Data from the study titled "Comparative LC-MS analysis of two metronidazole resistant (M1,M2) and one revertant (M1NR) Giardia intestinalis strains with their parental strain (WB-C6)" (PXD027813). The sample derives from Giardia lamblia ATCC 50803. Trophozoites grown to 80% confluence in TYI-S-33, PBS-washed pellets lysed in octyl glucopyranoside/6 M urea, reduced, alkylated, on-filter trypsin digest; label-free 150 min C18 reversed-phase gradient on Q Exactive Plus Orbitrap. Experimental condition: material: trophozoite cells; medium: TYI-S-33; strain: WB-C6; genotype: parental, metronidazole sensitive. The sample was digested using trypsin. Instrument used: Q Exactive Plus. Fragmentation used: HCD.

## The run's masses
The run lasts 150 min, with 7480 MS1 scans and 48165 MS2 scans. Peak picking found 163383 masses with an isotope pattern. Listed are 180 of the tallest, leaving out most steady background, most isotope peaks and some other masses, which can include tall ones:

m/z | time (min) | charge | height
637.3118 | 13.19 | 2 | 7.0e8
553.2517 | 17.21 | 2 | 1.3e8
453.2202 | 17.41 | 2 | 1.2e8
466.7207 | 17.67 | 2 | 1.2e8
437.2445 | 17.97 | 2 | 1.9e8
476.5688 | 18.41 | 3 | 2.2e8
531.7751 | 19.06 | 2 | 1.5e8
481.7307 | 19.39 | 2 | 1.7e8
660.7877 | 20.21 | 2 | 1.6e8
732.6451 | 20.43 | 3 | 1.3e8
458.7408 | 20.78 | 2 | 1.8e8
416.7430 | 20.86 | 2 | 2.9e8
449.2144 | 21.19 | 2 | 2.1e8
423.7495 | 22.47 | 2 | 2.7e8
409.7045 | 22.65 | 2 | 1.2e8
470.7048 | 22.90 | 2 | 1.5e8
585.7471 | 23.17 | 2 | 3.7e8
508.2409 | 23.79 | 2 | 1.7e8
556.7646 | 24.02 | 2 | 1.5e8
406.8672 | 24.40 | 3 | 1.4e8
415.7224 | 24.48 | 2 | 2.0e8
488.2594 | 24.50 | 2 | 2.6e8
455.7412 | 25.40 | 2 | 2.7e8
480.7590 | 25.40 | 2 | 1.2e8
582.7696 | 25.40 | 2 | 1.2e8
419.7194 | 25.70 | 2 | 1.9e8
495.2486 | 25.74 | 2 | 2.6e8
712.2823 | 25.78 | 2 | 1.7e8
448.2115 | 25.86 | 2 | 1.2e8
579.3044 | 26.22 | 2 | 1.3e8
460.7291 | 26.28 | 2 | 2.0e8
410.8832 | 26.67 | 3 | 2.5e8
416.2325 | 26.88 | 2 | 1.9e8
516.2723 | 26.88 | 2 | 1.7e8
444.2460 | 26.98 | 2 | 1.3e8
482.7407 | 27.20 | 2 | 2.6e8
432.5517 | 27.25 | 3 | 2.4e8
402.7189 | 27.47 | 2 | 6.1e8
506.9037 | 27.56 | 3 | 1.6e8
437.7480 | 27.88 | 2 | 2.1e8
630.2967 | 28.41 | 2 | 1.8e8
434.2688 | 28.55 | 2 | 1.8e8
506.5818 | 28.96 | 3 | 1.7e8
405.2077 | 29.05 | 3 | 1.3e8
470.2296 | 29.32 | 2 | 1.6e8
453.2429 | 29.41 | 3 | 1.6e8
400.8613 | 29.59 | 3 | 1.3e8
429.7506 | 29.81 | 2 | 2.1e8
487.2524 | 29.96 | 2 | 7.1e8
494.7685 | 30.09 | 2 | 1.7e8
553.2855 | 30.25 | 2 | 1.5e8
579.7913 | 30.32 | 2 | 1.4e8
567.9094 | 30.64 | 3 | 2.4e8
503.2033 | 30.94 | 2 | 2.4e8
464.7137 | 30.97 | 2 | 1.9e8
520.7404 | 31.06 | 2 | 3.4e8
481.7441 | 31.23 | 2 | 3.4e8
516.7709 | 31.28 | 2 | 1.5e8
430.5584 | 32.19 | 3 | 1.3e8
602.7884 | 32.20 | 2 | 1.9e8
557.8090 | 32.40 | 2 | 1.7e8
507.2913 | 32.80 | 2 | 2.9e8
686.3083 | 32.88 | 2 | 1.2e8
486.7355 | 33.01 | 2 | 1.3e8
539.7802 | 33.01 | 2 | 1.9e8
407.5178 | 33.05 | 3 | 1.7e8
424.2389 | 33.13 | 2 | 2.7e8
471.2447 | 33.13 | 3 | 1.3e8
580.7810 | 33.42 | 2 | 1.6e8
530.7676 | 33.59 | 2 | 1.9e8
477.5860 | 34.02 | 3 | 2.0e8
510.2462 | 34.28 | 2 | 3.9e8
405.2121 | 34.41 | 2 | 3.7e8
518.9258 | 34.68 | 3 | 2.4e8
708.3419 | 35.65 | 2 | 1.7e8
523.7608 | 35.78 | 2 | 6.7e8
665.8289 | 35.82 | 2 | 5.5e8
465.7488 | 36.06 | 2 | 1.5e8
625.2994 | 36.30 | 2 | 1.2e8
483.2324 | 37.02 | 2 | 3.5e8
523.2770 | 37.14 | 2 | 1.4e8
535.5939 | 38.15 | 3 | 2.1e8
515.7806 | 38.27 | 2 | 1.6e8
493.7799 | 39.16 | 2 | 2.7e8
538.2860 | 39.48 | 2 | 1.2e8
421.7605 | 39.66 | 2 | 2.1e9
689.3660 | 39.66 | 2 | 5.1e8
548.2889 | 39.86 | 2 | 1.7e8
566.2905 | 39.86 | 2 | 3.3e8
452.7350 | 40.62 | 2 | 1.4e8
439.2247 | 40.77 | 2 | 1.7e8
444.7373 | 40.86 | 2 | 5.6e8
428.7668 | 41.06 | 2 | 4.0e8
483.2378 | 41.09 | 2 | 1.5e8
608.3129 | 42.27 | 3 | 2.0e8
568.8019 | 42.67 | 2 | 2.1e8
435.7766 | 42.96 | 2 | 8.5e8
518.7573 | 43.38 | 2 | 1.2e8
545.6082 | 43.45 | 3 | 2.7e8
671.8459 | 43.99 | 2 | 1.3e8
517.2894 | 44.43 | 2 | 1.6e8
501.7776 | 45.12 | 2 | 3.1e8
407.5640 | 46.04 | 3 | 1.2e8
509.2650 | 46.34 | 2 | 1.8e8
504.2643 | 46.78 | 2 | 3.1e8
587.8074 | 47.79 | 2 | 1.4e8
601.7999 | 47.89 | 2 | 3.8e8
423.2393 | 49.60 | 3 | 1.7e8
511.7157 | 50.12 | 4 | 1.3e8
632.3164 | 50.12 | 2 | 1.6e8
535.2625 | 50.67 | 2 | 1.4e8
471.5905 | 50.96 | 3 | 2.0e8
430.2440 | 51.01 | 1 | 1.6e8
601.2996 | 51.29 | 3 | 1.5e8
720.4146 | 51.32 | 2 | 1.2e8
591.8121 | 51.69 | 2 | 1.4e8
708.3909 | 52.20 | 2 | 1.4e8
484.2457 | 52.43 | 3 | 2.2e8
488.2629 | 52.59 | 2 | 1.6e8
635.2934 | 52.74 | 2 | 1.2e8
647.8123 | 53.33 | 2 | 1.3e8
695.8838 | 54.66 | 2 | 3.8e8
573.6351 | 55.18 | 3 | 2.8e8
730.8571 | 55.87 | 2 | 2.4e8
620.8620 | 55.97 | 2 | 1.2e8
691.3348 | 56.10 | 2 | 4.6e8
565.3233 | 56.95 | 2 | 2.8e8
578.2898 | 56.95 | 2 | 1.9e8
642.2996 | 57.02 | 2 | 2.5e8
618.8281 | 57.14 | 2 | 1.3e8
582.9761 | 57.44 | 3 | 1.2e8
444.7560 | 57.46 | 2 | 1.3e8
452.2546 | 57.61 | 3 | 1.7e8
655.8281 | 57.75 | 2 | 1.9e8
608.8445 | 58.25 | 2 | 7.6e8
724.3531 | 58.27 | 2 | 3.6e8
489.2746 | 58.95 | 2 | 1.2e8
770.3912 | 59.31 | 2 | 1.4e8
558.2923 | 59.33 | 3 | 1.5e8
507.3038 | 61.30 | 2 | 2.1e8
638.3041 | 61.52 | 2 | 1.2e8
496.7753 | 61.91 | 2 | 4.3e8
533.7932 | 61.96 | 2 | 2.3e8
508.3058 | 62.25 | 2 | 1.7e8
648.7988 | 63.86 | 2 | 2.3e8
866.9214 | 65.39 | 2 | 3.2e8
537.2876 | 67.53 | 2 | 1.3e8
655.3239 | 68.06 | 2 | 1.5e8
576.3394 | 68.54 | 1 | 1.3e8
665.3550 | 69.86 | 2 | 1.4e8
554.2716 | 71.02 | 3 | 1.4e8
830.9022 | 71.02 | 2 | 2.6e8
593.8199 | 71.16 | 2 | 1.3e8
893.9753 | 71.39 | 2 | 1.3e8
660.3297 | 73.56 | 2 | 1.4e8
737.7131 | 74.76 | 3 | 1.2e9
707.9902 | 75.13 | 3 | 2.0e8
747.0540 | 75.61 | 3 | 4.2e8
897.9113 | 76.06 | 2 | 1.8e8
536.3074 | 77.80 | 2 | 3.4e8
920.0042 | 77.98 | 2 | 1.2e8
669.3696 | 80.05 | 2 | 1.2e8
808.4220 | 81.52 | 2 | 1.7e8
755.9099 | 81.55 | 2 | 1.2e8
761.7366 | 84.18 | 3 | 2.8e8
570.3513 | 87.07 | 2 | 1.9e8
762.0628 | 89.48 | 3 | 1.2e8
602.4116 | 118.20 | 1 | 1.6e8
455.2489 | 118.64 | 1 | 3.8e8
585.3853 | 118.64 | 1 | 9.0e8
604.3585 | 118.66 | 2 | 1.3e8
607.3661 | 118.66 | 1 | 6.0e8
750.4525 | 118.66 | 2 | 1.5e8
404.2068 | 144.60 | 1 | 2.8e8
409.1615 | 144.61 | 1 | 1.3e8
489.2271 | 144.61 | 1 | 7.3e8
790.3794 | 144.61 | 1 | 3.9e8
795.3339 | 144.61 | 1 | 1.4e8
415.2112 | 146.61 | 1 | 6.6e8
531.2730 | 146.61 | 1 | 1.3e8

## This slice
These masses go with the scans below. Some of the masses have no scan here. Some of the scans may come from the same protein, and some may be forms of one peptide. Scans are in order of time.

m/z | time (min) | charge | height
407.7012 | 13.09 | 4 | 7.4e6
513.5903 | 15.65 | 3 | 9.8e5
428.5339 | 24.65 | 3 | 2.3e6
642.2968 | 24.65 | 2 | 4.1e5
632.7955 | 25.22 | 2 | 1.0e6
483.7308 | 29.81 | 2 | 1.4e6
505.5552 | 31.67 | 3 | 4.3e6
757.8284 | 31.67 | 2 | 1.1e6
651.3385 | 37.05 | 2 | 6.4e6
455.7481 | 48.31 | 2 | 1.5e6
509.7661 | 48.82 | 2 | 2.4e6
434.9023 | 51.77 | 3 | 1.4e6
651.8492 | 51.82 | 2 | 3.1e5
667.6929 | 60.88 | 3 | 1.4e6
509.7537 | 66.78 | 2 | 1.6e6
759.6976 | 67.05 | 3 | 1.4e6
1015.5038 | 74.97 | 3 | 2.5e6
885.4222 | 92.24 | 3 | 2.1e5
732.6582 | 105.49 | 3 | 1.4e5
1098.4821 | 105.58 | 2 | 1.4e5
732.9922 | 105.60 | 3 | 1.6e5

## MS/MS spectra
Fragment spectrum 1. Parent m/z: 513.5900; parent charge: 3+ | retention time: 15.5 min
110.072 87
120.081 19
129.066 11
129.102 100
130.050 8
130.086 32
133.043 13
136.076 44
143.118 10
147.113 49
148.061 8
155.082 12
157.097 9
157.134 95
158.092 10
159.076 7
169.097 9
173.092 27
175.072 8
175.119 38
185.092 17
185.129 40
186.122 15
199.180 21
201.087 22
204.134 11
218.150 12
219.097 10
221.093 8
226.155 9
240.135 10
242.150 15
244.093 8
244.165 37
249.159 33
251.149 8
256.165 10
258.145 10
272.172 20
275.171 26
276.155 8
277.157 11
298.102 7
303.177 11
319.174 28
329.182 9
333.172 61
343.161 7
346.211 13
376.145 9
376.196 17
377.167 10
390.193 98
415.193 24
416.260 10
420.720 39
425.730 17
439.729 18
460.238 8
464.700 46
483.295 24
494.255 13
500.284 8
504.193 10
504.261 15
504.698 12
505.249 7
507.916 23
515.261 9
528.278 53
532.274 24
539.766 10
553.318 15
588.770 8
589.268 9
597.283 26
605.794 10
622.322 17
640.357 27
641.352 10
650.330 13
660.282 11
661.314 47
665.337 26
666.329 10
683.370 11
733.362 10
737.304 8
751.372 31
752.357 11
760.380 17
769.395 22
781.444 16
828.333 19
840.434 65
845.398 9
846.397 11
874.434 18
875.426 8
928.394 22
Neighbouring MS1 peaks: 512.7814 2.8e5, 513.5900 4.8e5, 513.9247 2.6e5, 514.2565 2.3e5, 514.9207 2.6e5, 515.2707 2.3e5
Assigned peaks: y1 +K at 147.113 | y2 +A at 218.150 | y3 +Q at 346.211 | y5 +AD at 532.274 | y6 +E at 661.314 | y7 +V at 760.380 | y8 +N at 874.434 | b3 +REE at 415.193 | b4 +L at 528.278 | b5 +H at 665.337 | b5 2+ at 333.172 | b6 2+ +N at 390.193 | b7 2+ +V at 439.729 | b9 2+ +EA at 539.766 | b10 2+ +D at 597.283 | y1-H2O at 129.102 | y1-NH3 at 130.086 | y3-NH3 at 329.182 | b10-NH3 2+ at 588.770 | a4 at 500.284 | prec-NH3 3+ at 507.916 | internal NVE at 343.161 | imm(H) at 110.072 | b10-NH3 2+ iso1 at 589.268
Likeliest peptide: REELHNVEADQAK, almost certain, 99%

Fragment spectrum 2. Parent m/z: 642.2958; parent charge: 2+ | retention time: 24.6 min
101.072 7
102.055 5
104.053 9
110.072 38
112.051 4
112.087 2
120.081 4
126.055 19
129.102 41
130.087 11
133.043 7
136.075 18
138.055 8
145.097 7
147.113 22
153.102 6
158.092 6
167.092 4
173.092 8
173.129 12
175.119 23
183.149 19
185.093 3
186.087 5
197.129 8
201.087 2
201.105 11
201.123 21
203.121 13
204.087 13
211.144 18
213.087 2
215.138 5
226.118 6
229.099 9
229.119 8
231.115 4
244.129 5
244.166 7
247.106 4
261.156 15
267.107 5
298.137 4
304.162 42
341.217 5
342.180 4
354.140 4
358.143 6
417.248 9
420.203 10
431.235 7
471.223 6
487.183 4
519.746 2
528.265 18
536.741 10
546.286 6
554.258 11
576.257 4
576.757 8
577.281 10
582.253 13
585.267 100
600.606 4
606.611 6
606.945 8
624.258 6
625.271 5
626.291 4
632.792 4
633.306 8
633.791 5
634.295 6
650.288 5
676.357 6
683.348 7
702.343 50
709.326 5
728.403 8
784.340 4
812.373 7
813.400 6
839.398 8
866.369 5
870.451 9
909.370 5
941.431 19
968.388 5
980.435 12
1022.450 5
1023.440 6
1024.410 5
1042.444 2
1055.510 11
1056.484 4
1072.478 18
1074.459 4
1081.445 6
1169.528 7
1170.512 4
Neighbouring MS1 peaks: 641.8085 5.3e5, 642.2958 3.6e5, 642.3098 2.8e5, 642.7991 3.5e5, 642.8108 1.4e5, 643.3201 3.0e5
Assigned peaks: y1 +R at 175.119 | y2 +E at 304.162 | y6 at 702.343 | y7 +H at 839.398 | y7 2+ at 420.203 | b2 +DL at 229.119 | b5 +SEH at 582.253 | b9 at 980.435 | y1-NH3 at 158.092 | b3-H2O at 298.137 | a2 at 201.123 | a5 at 554.258 | prec-NH3 2+ at 633.791 | internal SEH at 354.140 | imm(E) at 102.055 | imm(H) at 110.072 | imm(R-NH3) at 112.087 | prec-NH3 2+ iso1 at 634.295
Likeliest peptide: DLSEHPVSDER, almost certain, 98%
Apparently also in the isolation window: LPMEEHEGVNK, 2+, precursor 641.81. Ions: y1 at 147.113 | b2 at 211.144 | y2 at 261.156 | y4 at 417.248 | y5 at 546.286 | y6 at 683.348 | b7 at 866.369 | y8 at 941.431 | y9 at 1072.478 | y10 at 1169.528

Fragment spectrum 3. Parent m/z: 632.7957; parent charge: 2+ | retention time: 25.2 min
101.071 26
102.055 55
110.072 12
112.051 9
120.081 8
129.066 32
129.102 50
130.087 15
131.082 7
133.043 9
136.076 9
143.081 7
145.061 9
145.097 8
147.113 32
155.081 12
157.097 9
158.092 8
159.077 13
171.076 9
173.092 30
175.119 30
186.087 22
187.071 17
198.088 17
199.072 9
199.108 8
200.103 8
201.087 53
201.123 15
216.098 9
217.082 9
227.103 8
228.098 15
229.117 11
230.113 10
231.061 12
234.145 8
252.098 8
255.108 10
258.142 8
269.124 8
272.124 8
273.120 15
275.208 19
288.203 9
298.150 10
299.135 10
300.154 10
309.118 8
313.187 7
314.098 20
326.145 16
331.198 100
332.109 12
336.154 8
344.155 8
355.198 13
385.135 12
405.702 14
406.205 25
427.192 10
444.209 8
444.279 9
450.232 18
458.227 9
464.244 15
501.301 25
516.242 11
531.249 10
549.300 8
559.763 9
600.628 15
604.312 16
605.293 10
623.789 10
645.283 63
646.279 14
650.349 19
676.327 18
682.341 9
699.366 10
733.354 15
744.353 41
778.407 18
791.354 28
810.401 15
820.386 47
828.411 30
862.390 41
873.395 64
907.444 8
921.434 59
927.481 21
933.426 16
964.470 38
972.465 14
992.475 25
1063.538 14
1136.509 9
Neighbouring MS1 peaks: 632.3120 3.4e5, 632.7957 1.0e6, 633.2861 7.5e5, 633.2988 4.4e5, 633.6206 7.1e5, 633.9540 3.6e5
Assigned peaks: y1 +K at 147.113 | y2 +S at 234.145 | y3 +P at 331.198 | y4 +L at 444.279 | y5 +C[Carbamidomethyl] at 604.312 | y6 +E at 733.354 | y7 +S at 820.386 | y8 +T at 921.434 | y9 +A at 992.475 | b2 +GA at 129.066 | b3 +G at 186.087 | b4 +S at 273.120 | b5 +A at 344.155 | y1-H2O at 129.102 | y1-NH3 at 130.087 | y3-H2O at 313.187 | y10-H2O 2+ at 531.249 | y11-H2O 2+ at 559.763 | b4-H2O at 255.108 | b5-H2O at 326.145 | b6-H2O at 427.192 | a2 at 101.071 | a3 at 158.092 | prec-H2O 2+ at 623.789 | internal AGS-H2O at 198.088 | internal AGS at 216.098 | imm(E) at 102.055 | imm(C(cam)) at 133.043
Likeliest peptide: GAGSATSEC[Carbamidomethyl]LPSK, almost certain, 99%

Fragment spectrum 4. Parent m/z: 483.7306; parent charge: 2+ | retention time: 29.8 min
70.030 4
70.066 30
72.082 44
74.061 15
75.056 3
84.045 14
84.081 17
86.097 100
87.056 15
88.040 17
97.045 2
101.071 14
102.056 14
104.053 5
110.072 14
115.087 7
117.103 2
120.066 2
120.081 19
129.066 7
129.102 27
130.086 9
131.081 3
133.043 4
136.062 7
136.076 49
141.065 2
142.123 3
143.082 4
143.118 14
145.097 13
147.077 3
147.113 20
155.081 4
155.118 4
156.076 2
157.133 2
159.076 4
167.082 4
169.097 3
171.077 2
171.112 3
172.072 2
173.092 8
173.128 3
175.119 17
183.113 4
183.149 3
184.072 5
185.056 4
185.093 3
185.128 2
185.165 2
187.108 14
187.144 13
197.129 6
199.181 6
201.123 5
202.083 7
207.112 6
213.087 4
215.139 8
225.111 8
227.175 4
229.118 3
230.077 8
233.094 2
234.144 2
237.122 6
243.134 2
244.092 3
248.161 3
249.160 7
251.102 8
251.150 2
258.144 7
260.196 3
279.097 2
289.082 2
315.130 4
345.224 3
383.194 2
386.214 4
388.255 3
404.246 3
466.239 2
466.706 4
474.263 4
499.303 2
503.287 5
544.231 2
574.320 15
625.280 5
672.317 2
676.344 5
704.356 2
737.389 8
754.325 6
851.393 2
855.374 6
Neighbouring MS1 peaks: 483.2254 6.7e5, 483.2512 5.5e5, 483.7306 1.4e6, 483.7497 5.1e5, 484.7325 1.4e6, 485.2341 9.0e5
Assigned peaks: y1 +K at 147.113 | y2 +I at 260.196 | y3 +Q at 388.255 | y4 +D at 503.287 | y5 +A at 574.320 | y6 +Y at 737.389 | b2 +ND at 230.077 | y1-H2O at 129.102 | y1-NH3 at 130.086 | a1 at 87.056 | a2 at 202.083 | internal ADQ at 315.130 | imm(Q-NH3) at 84.045 | imm(K-NH3) at 84.081 | imm(L/I) at 86.097 | imm(D) at 88.040 | imm(Q) at 101.071 | imm(Y) at 136.076
Likeliest peptide: NDYADQIK, almost certain, 99%

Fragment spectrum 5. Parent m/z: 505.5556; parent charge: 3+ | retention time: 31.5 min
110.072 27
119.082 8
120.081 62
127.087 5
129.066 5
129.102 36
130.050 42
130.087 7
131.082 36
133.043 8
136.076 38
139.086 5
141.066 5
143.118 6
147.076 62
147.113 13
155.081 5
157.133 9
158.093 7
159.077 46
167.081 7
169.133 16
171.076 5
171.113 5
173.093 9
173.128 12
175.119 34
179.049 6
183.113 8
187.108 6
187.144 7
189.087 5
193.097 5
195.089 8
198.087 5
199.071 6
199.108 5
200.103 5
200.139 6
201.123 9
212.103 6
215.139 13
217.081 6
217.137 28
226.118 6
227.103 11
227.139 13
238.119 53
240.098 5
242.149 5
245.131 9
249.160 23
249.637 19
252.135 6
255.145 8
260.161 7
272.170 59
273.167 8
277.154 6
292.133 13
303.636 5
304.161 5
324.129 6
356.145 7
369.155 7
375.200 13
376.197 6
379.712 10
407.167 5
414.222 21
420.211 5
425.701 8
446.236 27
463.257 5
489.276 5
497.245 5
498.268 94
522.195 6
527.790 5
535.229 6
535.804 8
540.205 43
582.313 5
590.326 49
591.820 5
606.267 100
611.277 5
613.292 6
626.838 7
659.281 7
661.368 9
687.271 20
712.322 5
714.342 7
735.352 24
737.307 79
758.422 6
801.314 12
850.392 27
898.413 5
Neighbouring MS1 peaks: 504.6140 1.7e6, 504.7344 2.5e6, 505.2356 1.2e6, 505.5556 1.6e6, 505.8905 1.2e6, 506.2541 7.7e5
Assigned peaks: y1 +R at 175.119 | y2 +P at 272.170 | y4 +PE at 498.268 | y4 2+ at 249.637 | y5 +D at 613.292 | y6 +T at 714.342 | b2 +HG at 195.089 | b3 +E at 324.129 | b5 +TD at 540.205 | b6 +F at 687.271 | b7 +N at 801.314 | y1-NH3 at 158.093 | y2-NH3 at 255.145 | b4-H2O at 407.167 | b5-H2O at 522.195 | a6 at 659.281 | imm(H) at 110.072 | imm(F) at 120.081
Likeliest peptide: HGETDFNTDPEPR, almost certain, 99%

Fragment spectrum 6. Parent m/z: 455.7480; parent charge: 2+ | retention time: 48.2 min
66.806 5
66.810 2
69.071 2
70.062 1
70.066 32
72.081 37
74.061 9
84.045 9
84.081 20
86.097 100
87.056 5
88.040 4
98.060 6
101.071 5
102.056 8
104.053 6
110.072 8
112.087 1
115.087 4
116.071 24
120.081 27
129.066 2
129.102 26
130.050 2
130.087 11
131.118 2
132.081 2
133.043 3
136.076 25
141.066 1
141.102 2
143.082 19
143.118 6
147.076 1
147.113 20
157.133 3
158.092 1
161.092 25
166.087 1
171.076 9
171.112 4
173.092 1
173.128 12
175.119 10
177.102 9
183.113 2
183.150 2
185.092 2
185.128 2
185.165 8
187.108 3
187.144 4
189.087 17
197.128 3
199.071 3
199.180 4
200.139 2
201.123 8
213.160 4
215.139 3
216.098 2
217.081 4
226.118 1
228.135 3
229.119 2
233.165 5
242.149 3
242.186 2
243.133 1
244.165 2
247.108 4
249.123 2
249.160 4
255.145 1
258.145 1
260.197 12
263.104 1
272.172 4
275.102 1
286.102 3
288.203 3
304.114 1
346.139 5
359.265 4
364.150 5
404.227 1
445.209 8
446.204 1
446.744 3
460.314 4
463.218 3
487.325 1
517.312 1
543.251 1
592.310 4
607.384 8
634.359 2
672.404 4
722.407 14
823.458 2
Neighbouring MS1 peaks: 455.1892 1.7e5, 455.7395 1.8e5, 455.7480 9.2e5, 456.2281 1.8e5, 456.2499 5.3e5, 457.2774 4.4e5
Assigned peaks: y1 +K at 147.113 | y2 +L at 260.197 | y3 +V at 359.265 | y4 +T at 460.314 | y5 +F at 607.384 | y6 +D at 722.407 | y7 +T at 823.458 | b2 +ST at 189.087 | b3 +D at 304.114 | y1-H2O at 129.102 | y1-NH3 at 130.087 | y2-H2O at 242.186 | b2-H2O at 171.076 | b3-H2O at 286.102 | a2 at 161.092 | prec-H2O 2+ at 446.744 | internal TV-CO at 173.128 | internal TV-H2O at 183.113 | internal VL-CO at 185.165 | internal TD-H2O at 199.071 | internal TV at 201.123 | internal VL at 213.160 | internal TD at 217.081 | internal FT at 249.123 | internal DF at 263.104 | internal TDF-H2O at 346.139 | internal TDF at 364.150 | internal DFTV at 463.218 | imm(V) at 72.081 | imm(T) at 74.061 | imm(K-NH3) at 84.081 | imm(L/I) at 86.097 | imm(D) at 88.040 | imm(F) at 120.081
Likeliest peptide: STDFTVLK, almost certain, 99%

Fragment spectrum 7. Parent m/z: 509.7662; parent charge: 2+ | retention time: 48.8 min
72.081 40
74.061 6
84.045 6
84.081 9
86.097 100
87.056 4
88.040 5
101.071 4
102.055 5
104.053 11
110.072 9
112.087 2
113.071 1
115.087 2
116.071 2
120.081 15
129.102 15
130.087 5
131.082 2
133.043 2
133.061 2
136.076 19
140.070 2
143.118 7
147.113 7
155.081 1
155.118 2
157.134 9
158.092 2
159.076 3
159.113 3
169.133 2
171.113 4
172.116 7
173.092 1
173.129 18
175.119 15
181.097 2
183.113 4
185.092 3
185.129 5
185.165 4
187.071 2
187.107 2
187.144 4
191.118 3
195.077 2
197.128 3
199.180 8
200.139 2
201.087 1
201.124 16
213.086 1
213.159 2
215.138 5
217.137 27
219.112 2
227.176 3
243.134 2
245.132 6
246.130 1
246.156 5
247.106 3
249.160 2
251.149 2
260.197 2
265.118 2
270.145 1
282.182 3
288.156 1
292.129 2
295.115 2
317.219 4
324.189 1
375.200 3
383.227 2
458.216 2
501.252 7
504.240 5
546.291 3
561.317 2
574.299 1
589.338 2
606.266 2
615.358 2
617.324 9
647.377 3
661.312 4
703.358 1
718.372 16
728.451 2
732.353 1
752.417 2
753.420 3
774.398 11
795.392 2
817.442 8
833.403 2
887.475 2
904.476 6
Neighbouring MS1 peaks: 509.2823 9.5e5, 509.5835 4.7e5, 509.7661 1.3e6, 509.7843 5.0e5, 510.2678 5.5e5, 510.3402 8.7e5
Assigned peaks: y1 +K at 147.113 | y2 +L at 260.197 | y3 +G at 317.219 | y5 +ND at 546.291 | y6 +D at 661.312 | y7 +I at 774.398 | y8 +I at 887.475 | b2 +MI at 245.132 | y1-H2O at 129.102 | y1-NH3 at 130.087 | a2 at 217.137 | prec-NH3 2+ at 501.252 | imm(K-NH3) at 84.081 | imm(L/I) at 86.097 | imm(N) at 87.056 | imm(D) at 88.040 | imm(M) at 104.053
Likeliest peptide: MIIDNDGLK, almost certain, 99%

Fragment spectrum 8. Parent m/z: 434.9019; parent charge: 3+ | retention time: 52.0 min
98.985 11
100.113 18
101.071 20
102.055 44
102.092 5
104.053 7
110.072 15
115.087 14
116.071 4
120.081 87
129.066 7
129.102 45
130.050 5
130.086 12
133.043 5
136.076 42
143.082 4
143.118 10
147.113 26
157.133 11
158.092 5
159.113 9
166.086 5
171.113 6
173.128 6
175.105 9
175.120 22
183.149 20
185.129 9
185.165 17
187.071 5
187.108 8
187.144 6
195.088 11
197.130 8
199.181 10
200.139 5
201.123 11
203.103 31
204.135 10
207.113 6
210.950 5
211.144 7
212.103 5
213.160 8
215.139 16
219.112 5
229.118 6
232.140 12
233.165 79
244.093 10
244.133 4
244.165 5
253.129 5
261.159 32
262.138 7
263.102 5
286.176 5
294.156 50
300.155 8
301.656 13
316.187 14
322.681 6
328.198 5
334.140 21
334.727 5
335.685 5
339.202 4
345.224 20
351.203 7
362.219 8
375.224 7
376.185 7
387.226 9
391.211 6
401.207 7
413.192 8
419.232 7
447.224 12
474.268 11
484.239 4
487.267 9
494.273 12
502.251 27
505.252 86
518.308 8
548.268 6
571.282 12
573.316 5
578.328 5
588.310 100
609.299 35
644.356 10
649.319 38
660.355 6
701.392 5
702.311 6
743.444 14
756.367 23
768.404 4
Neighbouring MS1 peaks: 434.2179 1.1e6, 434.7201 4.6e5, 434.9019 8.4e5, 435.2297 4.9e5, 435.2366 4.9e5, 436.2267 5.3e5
Assigned peaks: y1 +R at 175.120 | y2 +G at 232.140 | y3 +I at 345.224 | y4 +E at 474.268 | y5 +N at 588.310 | y6 +L at 701.392 | y6 2+ at 351.203 | b2 +GH at 195.088 | b3 +V at 294.156 | b4 +P at 391.211 | b5 +N at 505.252 | b5 2+ at 253.129 | b6 2+ +P at 301.656 | y1-NH3 at 158.092 | y3-NH3 at 328.198 | y5-NH3 at 571.282 | internal EIG at 300.155 | imm(E) at 102.055 | imm(H) at 110.072
Likeliest peptide: GHVPNPLNEIGR, almost certain, 99%

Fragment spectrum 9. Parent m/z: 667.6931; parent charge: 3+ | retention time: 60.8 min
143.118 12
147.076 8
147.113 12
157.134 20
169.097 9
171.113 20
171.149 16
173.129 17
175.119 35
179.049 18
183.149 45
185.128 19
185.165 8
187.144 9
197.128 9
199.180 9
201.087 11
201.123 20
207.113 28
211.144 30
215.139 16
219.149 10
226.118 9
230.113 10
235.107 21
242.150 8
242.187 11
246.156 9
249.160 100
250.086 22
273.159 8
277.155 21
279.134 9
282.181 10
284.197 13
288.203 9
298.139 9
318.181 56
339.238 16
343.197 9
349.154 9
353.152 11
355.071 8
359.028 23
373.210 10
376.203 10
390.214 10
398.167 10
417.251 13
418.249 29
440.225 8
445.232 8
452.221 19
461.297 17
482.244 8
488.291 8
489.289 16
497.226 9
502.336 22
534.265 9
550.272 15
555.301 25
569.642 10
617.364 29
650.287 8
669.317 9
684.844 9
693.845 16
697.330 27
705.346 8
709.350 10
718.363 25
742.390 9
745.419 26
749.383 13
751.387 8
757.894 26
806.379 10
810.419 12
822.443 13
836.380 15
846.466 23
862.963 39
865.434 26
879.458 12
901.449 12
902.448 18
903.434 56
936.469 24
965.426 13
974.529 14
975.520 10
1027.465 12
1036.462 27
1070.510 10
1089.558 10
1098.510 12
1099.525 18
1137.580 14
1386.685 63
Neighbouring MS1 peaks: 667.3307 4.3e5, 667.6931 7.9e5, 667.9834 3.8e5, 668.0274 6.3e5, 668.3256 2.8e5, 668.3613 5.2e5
Assigned peaks: y1 +R at 175.119 | y2 +I at 288.203 | y4 +TL at 502.336 | y5 +D at 617.364 | y6 +Q at 745.419 | y6 2+ at 373.210 | y7 +T at 846.466 | y9 +GA at 974.529 | y10 +D at 1089.558 | y13 +PAE at 1386.685 | y13 2+ at 693.845 | y14 2+ +K at 757.894 | y16 2+ +PI at 862.963 | b2 +LY at 277.155 | y13-H2O 2+ at 684.844 | y14-NH3 2+ at 749.383 | a2 at 249.160 | internal GAT at 230.113 | internal PAE at 298.139 | internal PIK at 339.238
Likeliest peptide: LYPIKPAEDGATQDTLIR, almost certain, 99%

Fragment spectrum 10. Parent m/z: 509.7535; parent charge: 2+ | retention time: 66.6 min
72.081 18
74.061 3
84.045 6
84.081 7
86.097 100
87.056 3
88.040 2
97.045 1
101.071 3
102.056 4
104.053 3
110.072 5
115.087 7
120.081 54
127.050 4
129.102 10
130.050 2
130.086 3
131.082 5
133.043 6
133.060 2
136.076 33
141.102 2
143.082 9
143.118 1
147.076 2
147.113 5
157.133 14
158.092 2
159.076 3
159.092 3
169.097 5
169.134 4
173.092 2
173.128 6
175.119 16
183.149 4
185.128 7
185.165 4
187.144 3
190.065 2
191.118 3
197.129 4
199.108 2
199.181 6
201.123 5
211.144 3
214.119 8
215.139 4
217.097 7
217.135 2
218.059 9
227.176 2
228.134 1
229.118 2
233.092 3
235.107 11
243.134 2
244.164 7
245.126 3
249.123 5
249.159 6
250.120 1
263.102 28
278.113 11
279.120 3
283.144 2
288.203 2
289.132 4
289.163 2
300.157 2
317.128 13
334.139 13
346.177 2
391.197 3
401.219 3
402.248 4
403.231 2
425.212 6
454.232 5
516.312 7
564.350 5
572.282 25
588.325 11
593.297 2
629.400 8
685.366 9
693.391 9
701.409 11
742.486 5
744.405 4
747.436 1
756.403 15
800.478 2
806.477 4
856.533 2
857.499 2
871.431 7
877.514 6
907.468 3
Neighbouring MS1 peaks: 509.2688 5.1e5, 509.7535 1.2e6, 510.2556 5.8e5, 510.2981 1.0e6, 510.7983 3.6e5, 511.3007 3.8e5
Assigned peaks: y1 +R at 175.119 | y3 +YS at 425.212 | y4 +F at 572.282 | y5 +I at 685.366 | y6 +A at 756.403 | y7 +D at 871.431 | b2 +FD at 263.102 | b3 +A at 334.139 | y1-NH3 at 158.092 | y2-NH3 at 245.126 | a2 at 235.107 | internal AI-CO at 157.133 | internal AI at 185.128 | internal DAI at 300.157 | imm(L/I) at 86.097 | imm(D) at 88.040 | imm(F) at 120.081 | imm(Y) at 136.076
Likeliest peptide: FDAIFYSR, almost certain, 99%
Apparently also in the isolation window: YNILLVER, 2+, precursor 510.30. Ions: b2 at 278.113 | b3 at 391.197 | y3 at 403.231 | y4 at 516.312 | y5 at 629.400 | y6 at 742.486

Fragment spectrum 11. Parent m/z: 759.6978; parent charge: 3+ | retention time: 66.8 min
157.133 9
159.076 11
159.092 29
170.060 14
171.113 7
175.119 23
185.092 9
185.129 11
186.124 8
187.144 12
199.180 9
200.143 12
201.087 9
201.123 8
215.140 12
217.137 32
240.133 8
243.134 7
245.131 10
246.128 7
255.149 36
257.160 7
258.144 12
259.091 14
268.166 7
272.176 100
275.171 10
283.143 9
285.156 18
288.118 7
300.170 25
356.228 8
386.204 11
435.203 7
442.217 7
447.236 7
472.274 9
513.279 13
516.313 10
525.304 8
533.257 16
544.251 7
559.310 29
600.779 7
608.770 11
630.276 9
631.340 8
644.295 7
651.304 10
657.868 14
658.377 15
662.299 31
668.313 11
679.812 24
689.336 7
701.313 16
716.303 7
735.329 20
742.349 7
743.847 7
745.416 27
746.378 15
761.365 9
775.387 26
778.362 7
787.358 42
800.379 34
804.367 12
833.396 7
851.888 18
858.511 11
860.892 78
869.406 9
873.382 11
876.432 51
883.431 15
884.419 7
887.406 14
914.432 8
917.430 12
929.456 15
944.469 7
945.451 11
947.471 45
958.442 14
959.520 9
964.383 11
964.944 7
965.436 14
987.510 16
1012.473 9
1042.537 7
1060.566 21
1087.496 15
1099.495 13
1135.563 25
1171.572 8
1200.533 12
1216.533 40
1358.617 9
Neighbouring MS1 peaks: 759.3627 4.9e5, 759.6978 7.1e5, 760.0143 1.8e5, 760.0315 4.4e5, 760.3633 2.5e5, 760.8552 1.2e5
Assigned peaks: y2 +QK at 275.171 | y4 +EE at 533.257 | y5 +E at 662.299 | y6 +L at 775.387 | y7 +T at 876.432 | y8 +A at 947.471 | y9 +L at 1060.566 | b2 +KE at 258.144 | b5 +NEE at 630.276 | b6 +A at 701.313 | b7 +V at 800.379 | b8 +S at 887.406 | b9 +A at 958.442 | b10 +E at 1087.496 | b10 2+ at 544.251 | b11 +E at 1216.533 | b11 2+ at 608.770 | y2-H2O at 257.160 | y3-H2O at 386.204 | y5-H2O at 644.295 | y8-H2O at 929.456 | y9-H2O at 1042.537 | y10-H2O at 1171.572 | y11-NH3 2+ at 651.304 | b2-H2O at 240.133 | b8-H2O at 869.406 | b8-H2O 2+ at 435.203 | b14-H2O 2+ at 742.349 | internal SAE at 288.118
Likeliest peptide: KENEEAVSAEELATLEEEQK picked at isotope +1, almost certain, 99%

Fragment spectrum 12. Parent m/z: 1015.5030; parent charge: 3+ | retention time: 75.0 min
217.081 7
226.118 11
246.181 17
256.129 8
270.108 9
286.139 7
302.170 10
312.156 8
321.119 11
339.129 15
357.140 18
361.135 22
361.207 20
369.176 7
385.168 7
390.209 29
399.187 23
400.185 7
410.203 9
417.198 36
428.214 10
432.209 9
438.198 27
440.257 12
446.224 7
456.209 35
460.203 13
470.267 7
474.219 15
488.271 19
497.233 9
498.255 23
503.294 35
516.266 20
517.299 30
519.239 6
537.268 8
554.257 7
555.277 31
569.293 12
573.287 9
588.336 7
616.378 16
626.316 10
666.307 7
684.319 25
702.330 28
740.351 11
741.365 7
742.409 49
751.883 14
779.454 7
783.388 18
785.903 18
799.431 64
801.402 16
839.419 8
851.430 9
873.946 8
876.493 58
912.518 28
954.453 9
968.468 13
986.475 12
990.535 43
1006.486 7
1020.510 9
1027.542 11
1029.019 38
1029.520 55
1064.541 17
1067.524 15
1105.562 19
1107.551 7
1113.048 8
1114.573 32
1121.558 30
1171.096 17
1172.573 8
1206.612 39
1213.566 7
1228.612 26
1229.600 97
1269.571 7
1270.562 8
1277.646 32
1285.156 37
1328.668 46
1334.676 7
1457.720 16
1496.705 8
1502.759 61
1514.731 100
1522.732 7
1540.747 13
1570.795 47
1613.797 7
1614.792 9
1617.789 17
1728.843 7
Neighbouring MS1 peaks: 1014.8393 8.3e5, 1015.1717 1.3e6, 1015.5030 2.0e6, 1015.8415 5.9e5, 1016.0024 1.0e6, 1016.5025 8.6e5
Assigned peaks: y3 +TNR at 390.209 | y4 +I at 503.294 | y5 +I at 616.378 | y7 +PY at 876.493 | y8 +N at 990.535 | y9 +D at 1105.562 | y10 +T at 1206.612 | y11 +A at 1277.646 | y13 +PQ at 1502.759 | y13 2+ at 751.883 | y14 +D at 1617.789 | y18 2+ at 1029.019 | y19 2+ +A at 1064.541 | y20 2+ +N at 1121.558 | y21 2+ +V at 1171.096 | y22 2+ +D at 1228.612 | y23 2+ +L at 1285.156 | y24 2+ +V at 1334.676 | b5 at 474.219 | b7 +LD at 702.330 | b8 +V at 801.402 | b10 +NA at 986.475 | b15 at 1540.747 | y15-NH3 at 1728.843 | y18-NH3 2+ at 1020.510 | y20-NH3 2+ at 1113.048 | b3-H2O at 270.108 | b4-H2O at 357.140 | b5-H2O at 456.209 | b6-H2O at 569.293 | b7-H2O at 684.319 | b8-H2O at 783.388 | b10-H2O at 968.468 | b15-H2O at 1522.732 | a5 at 446.224 | internal PVD at 312.156 | internal DVNA at 400.185 | internal PVDKD at 555.277 | internal PYIIT at 588.336 | y18 2+ iso1 at 1029.520
Likeliest peptide: EASSVLDVNAPVDKDPQATDNPYIITNR picked at isotope +2, almost certain, 99%

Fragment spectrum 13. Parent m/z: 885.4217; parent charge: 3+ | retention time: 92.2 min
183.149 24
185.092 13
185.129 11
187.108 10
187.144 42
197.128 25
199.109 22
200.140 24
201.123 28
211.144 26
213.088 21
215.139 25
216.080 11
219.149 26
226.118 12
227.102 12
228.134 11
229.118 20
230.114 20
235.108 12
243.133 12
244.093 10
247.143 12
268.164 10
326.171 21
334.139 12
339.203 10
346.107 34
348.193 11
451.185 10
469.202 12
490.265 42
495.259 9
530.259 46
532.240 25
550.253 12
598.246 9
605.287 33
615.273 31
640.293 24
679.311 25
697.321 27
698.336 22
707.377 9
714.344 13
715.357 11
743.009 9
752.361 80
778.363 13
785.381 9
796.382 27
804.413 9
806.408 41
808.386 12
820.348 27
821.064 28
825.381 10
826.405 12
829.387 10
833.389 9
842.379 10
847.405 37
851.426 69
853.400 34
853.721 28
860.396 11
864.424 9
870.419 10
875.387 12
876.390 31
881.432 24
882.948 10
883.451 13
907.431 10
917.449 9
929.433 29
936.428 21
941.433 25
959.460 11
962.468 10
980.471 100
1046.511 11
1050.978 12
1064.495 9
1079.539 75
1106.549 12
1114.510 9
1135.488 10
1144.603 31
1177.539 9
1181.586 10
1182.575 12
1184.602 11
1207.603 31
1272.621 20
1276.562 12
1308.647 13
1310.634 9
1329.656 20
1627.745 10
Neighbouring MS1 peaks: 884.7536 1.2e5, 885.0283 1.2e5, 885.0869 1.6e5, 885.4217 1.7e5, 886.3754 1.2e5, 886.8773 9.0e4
Assigned peaks: y4 at 490.265 | y5 +D at 605.287 | y6 +F at 752.361 | y7 +V at 851.426 | y8 +E at 980.471 | y9 +V at 1079.539 | y10 +Q at 1207.603 | y11 +T at 1308.647 | y12 2+ +S at 698.336 | y15 2+ +PSN at 847.405 | b2 +VF at 247.143 | b3 +T at 348.193 | b6 +YDA at 697.321 | b7 +V at 796.382 | b8 +Y at 959.460 | y8-H2O at 962.468 | b6-H2O at 679.311 | b8-H2O at 941.433 | a2 at 219.149 | internal TYDA at 451.185 | internal PSNSTQ at 615.273
Likeliest peptide: VFTYDAVYPSNSTQVEVFDESVR picked at isotope +2, almost certain, 99%

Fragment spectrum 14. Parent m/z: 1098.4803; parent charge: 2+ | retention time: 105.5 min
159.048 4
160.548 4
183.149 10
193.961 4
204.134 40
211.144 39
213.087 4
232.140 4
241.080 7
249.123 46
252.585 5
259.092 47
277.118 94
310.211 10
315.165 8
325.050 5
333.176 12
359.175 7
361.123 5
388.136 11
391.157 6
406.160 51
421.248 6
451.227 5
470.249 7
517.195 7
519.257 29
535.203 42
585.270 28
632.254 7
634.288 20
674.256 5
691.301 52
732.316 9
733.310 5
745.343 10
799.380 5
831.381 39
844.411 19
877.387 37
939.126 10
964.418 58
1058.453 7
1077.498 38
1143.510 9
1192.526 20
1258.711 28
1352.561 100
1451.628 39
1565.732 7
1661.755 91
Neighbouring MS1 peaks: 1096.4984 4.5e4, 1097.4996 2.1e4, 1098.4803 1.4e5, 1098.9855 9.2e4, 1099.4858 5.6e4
Assigned peaks: y2 +GK at 204.134 | y3 +E at 333.176 | y4 +W at 519.257 | y5 +D at 634.288 | y6 +G at 691.301 | y7 +W at 877.387 | y8 +S at 964.418 | y9 +I at 1077.498 | y10 +D at 1192.526 | y11 +C[Carbamidomethyl] at 1352.561 | y12 +V at 1451.628 | y14 +PL at 1661.755 | y14 2+ at 831.381 | b2 +FE at 277.118 | b3 +E at 406.160 | b4 +E at 535.203 | b5 +P at 632.254 | b6 +L at 745.343 | b7 +V at 844.411 | y3-H2O at 315.165 | b4-H2O at 517.195 | a2 at 249.123 | internal PL-CO at 183.149 | internal PL at 211.144 | internal EE-H2O at 241.080 | internal EE at 259.092 | internal PLV at 310.211 | internal EEE at 388.136 | internal PLVC[Carbamidomethyl]D at 585.270
Likeliest peptide: FEEEPLVC[Carbamidomethyl]DISWGDWEGK, almost certain, 99%

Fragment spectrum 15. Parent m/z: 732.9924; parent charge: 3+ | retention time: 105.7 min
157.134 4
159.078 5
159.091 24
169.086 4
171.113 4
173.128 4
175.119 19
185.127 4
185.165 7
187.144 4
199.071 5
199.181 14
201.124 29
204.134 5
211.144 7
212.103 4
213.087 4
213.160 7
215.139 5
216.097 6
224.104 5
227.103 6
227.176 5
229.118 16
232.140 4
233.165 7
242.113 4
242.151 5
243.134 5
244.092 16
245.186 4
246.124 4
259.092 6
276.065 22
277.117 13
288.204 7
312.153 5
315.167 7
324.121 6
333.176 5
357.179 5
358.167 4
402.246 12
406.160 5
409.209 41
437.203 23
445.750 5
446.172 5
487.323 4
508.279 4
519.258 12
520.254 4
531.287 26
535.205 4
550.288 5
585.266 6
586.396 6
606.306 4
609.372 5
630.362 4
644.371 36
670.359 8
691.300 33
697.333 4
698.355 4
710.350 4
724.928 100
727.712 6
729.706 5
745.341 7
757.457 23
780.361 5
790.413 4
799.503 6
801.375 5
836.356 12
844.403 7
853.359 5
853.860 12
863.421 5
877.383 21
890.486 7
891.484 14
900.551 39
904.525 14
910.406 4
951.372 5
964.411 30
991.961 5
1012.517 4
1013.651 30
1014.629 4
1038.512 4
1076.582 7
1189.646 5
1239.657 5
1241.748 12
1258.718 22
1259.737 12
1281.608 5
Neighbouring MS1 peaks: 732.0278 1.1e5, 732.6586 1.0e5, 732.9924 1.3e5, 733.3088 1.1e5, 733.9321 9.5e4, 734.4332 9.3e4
Assigned peaks: y2 +GK at 204.134 | y3 +E at 333.176 | y4 +W at 519.258 | y6 +GD at 691.300 | y7 +W at 877.383 | y8 +S at 964.411 | b2 +FE at 277.117 | b3 +E at 406.160 | b4 +E at 535.205 | b6 +PL at 745.341 | b7 +V at 844.403 | y3-H2O at 315.167 | imm(W) at 159.091
Likeliest peptide: FEEEPLVC[Carbamidomethyl]DISWGDWEGK picked at isotope +1, almost certain, 99%

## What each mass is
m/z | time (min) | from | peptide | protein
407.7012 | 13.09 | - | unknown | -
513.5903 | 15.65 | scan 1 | REELHNVEADQAK | kin-2b
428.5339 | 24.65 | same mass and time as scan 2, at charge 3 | DLSEHPVSDER | kin-2b
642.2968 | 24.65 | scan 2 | DLSEHPVSDER | kin-2b
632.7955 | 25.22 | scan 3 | GAGSATSEC[Carbamidomethyl]LPSK | kin-2b
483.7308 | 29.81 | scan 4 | NDYADQIK | kin-2b
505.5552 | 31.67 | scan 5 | HGETDFNTDPEPR | Histidine phosphatase superfamily protein (A8B7W8)
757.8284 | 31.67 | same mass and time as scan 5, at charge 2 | HGETDFNTDPEPR | Histidine phosphatase superfamily protein (A8B7W8)
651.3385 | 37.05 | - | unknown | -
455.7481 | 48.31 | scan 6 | STDFTVLK | Uncharacterized protein (A8BMP5)
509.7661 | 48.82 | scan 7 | MIIDNDGLK | Uncharacterized protein (A8BMP5)
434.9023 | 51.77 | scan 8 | GHVPNPLNEIGR | Histidine phosphatase superfamily protein (A8B7W8)
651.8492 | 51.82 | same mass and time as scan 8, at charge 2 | GHVPNPLNEIGR | Histidine phosphatase superfamily protein (A8B7W8)
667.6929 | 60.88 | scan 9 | LYPIKPAEDGATQDTLIR | Uncharacterized protein (A8BMP5)
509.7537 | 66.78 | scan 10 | FDAIFYSR | Histidine phosphatase superfamily protein (A8B7W8)
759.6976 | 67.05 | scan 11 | KENEEAVSAEELATLEEEQK picked at isotope +1 | kin-2b
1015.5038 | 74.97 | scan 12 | EASSVLDVNAPVDKDPQATDNPYIITNR picked at isotope +2 | Uncharacterized protein (A8BMP5)
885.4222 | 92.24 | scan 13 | VFTYDAVYPSNSTQVEVFDESVR picked at isotope +2 | kin-2b
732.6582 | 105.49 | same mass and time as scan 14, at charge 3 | FEEEPLVC[Carbamidomethyl]DISWGDWEGK | Histidine phosphatase superfamily protein (A8B7W8)
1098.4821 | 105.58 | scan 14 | FEEEPLVC[Carbamidomethyl]DISWGDWEGK | Histidine phosphatase superfamily protein (A8B7W8)
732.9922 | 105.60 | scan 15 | FEEEPLVC[Carbamidomethyl]DISWGDWEGK picked at isotope +1 | Histidine phosphatase superfamily protein (A8B7W8)

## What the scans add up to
- Scans 1, 2, 3, 4, 11 and 13: 6 peptides of Kinesin-2b (kin-2b, A8BB91). These scans cover residues 53-65, 67-89, 184-194, 437-456, 567-579 and 586-593 of its 642 residues.
- Scans 5, 8, 10, 14 and 15: 4 peptides of Histidine phosphatase superfamily protein (GL50803_00135885, A8B7W8). These scans cover residues 11-23, 26-37, 52-59 and 79-96 of its 211 residues.
- Scans 6, 7, 9 and 12: 4 peptides of Uncharacterized protein (GL50803_0033685, A8BMP5). These scans cover residues 133-140, 163-180, 206-214 and 808-835 of its 1075 residues.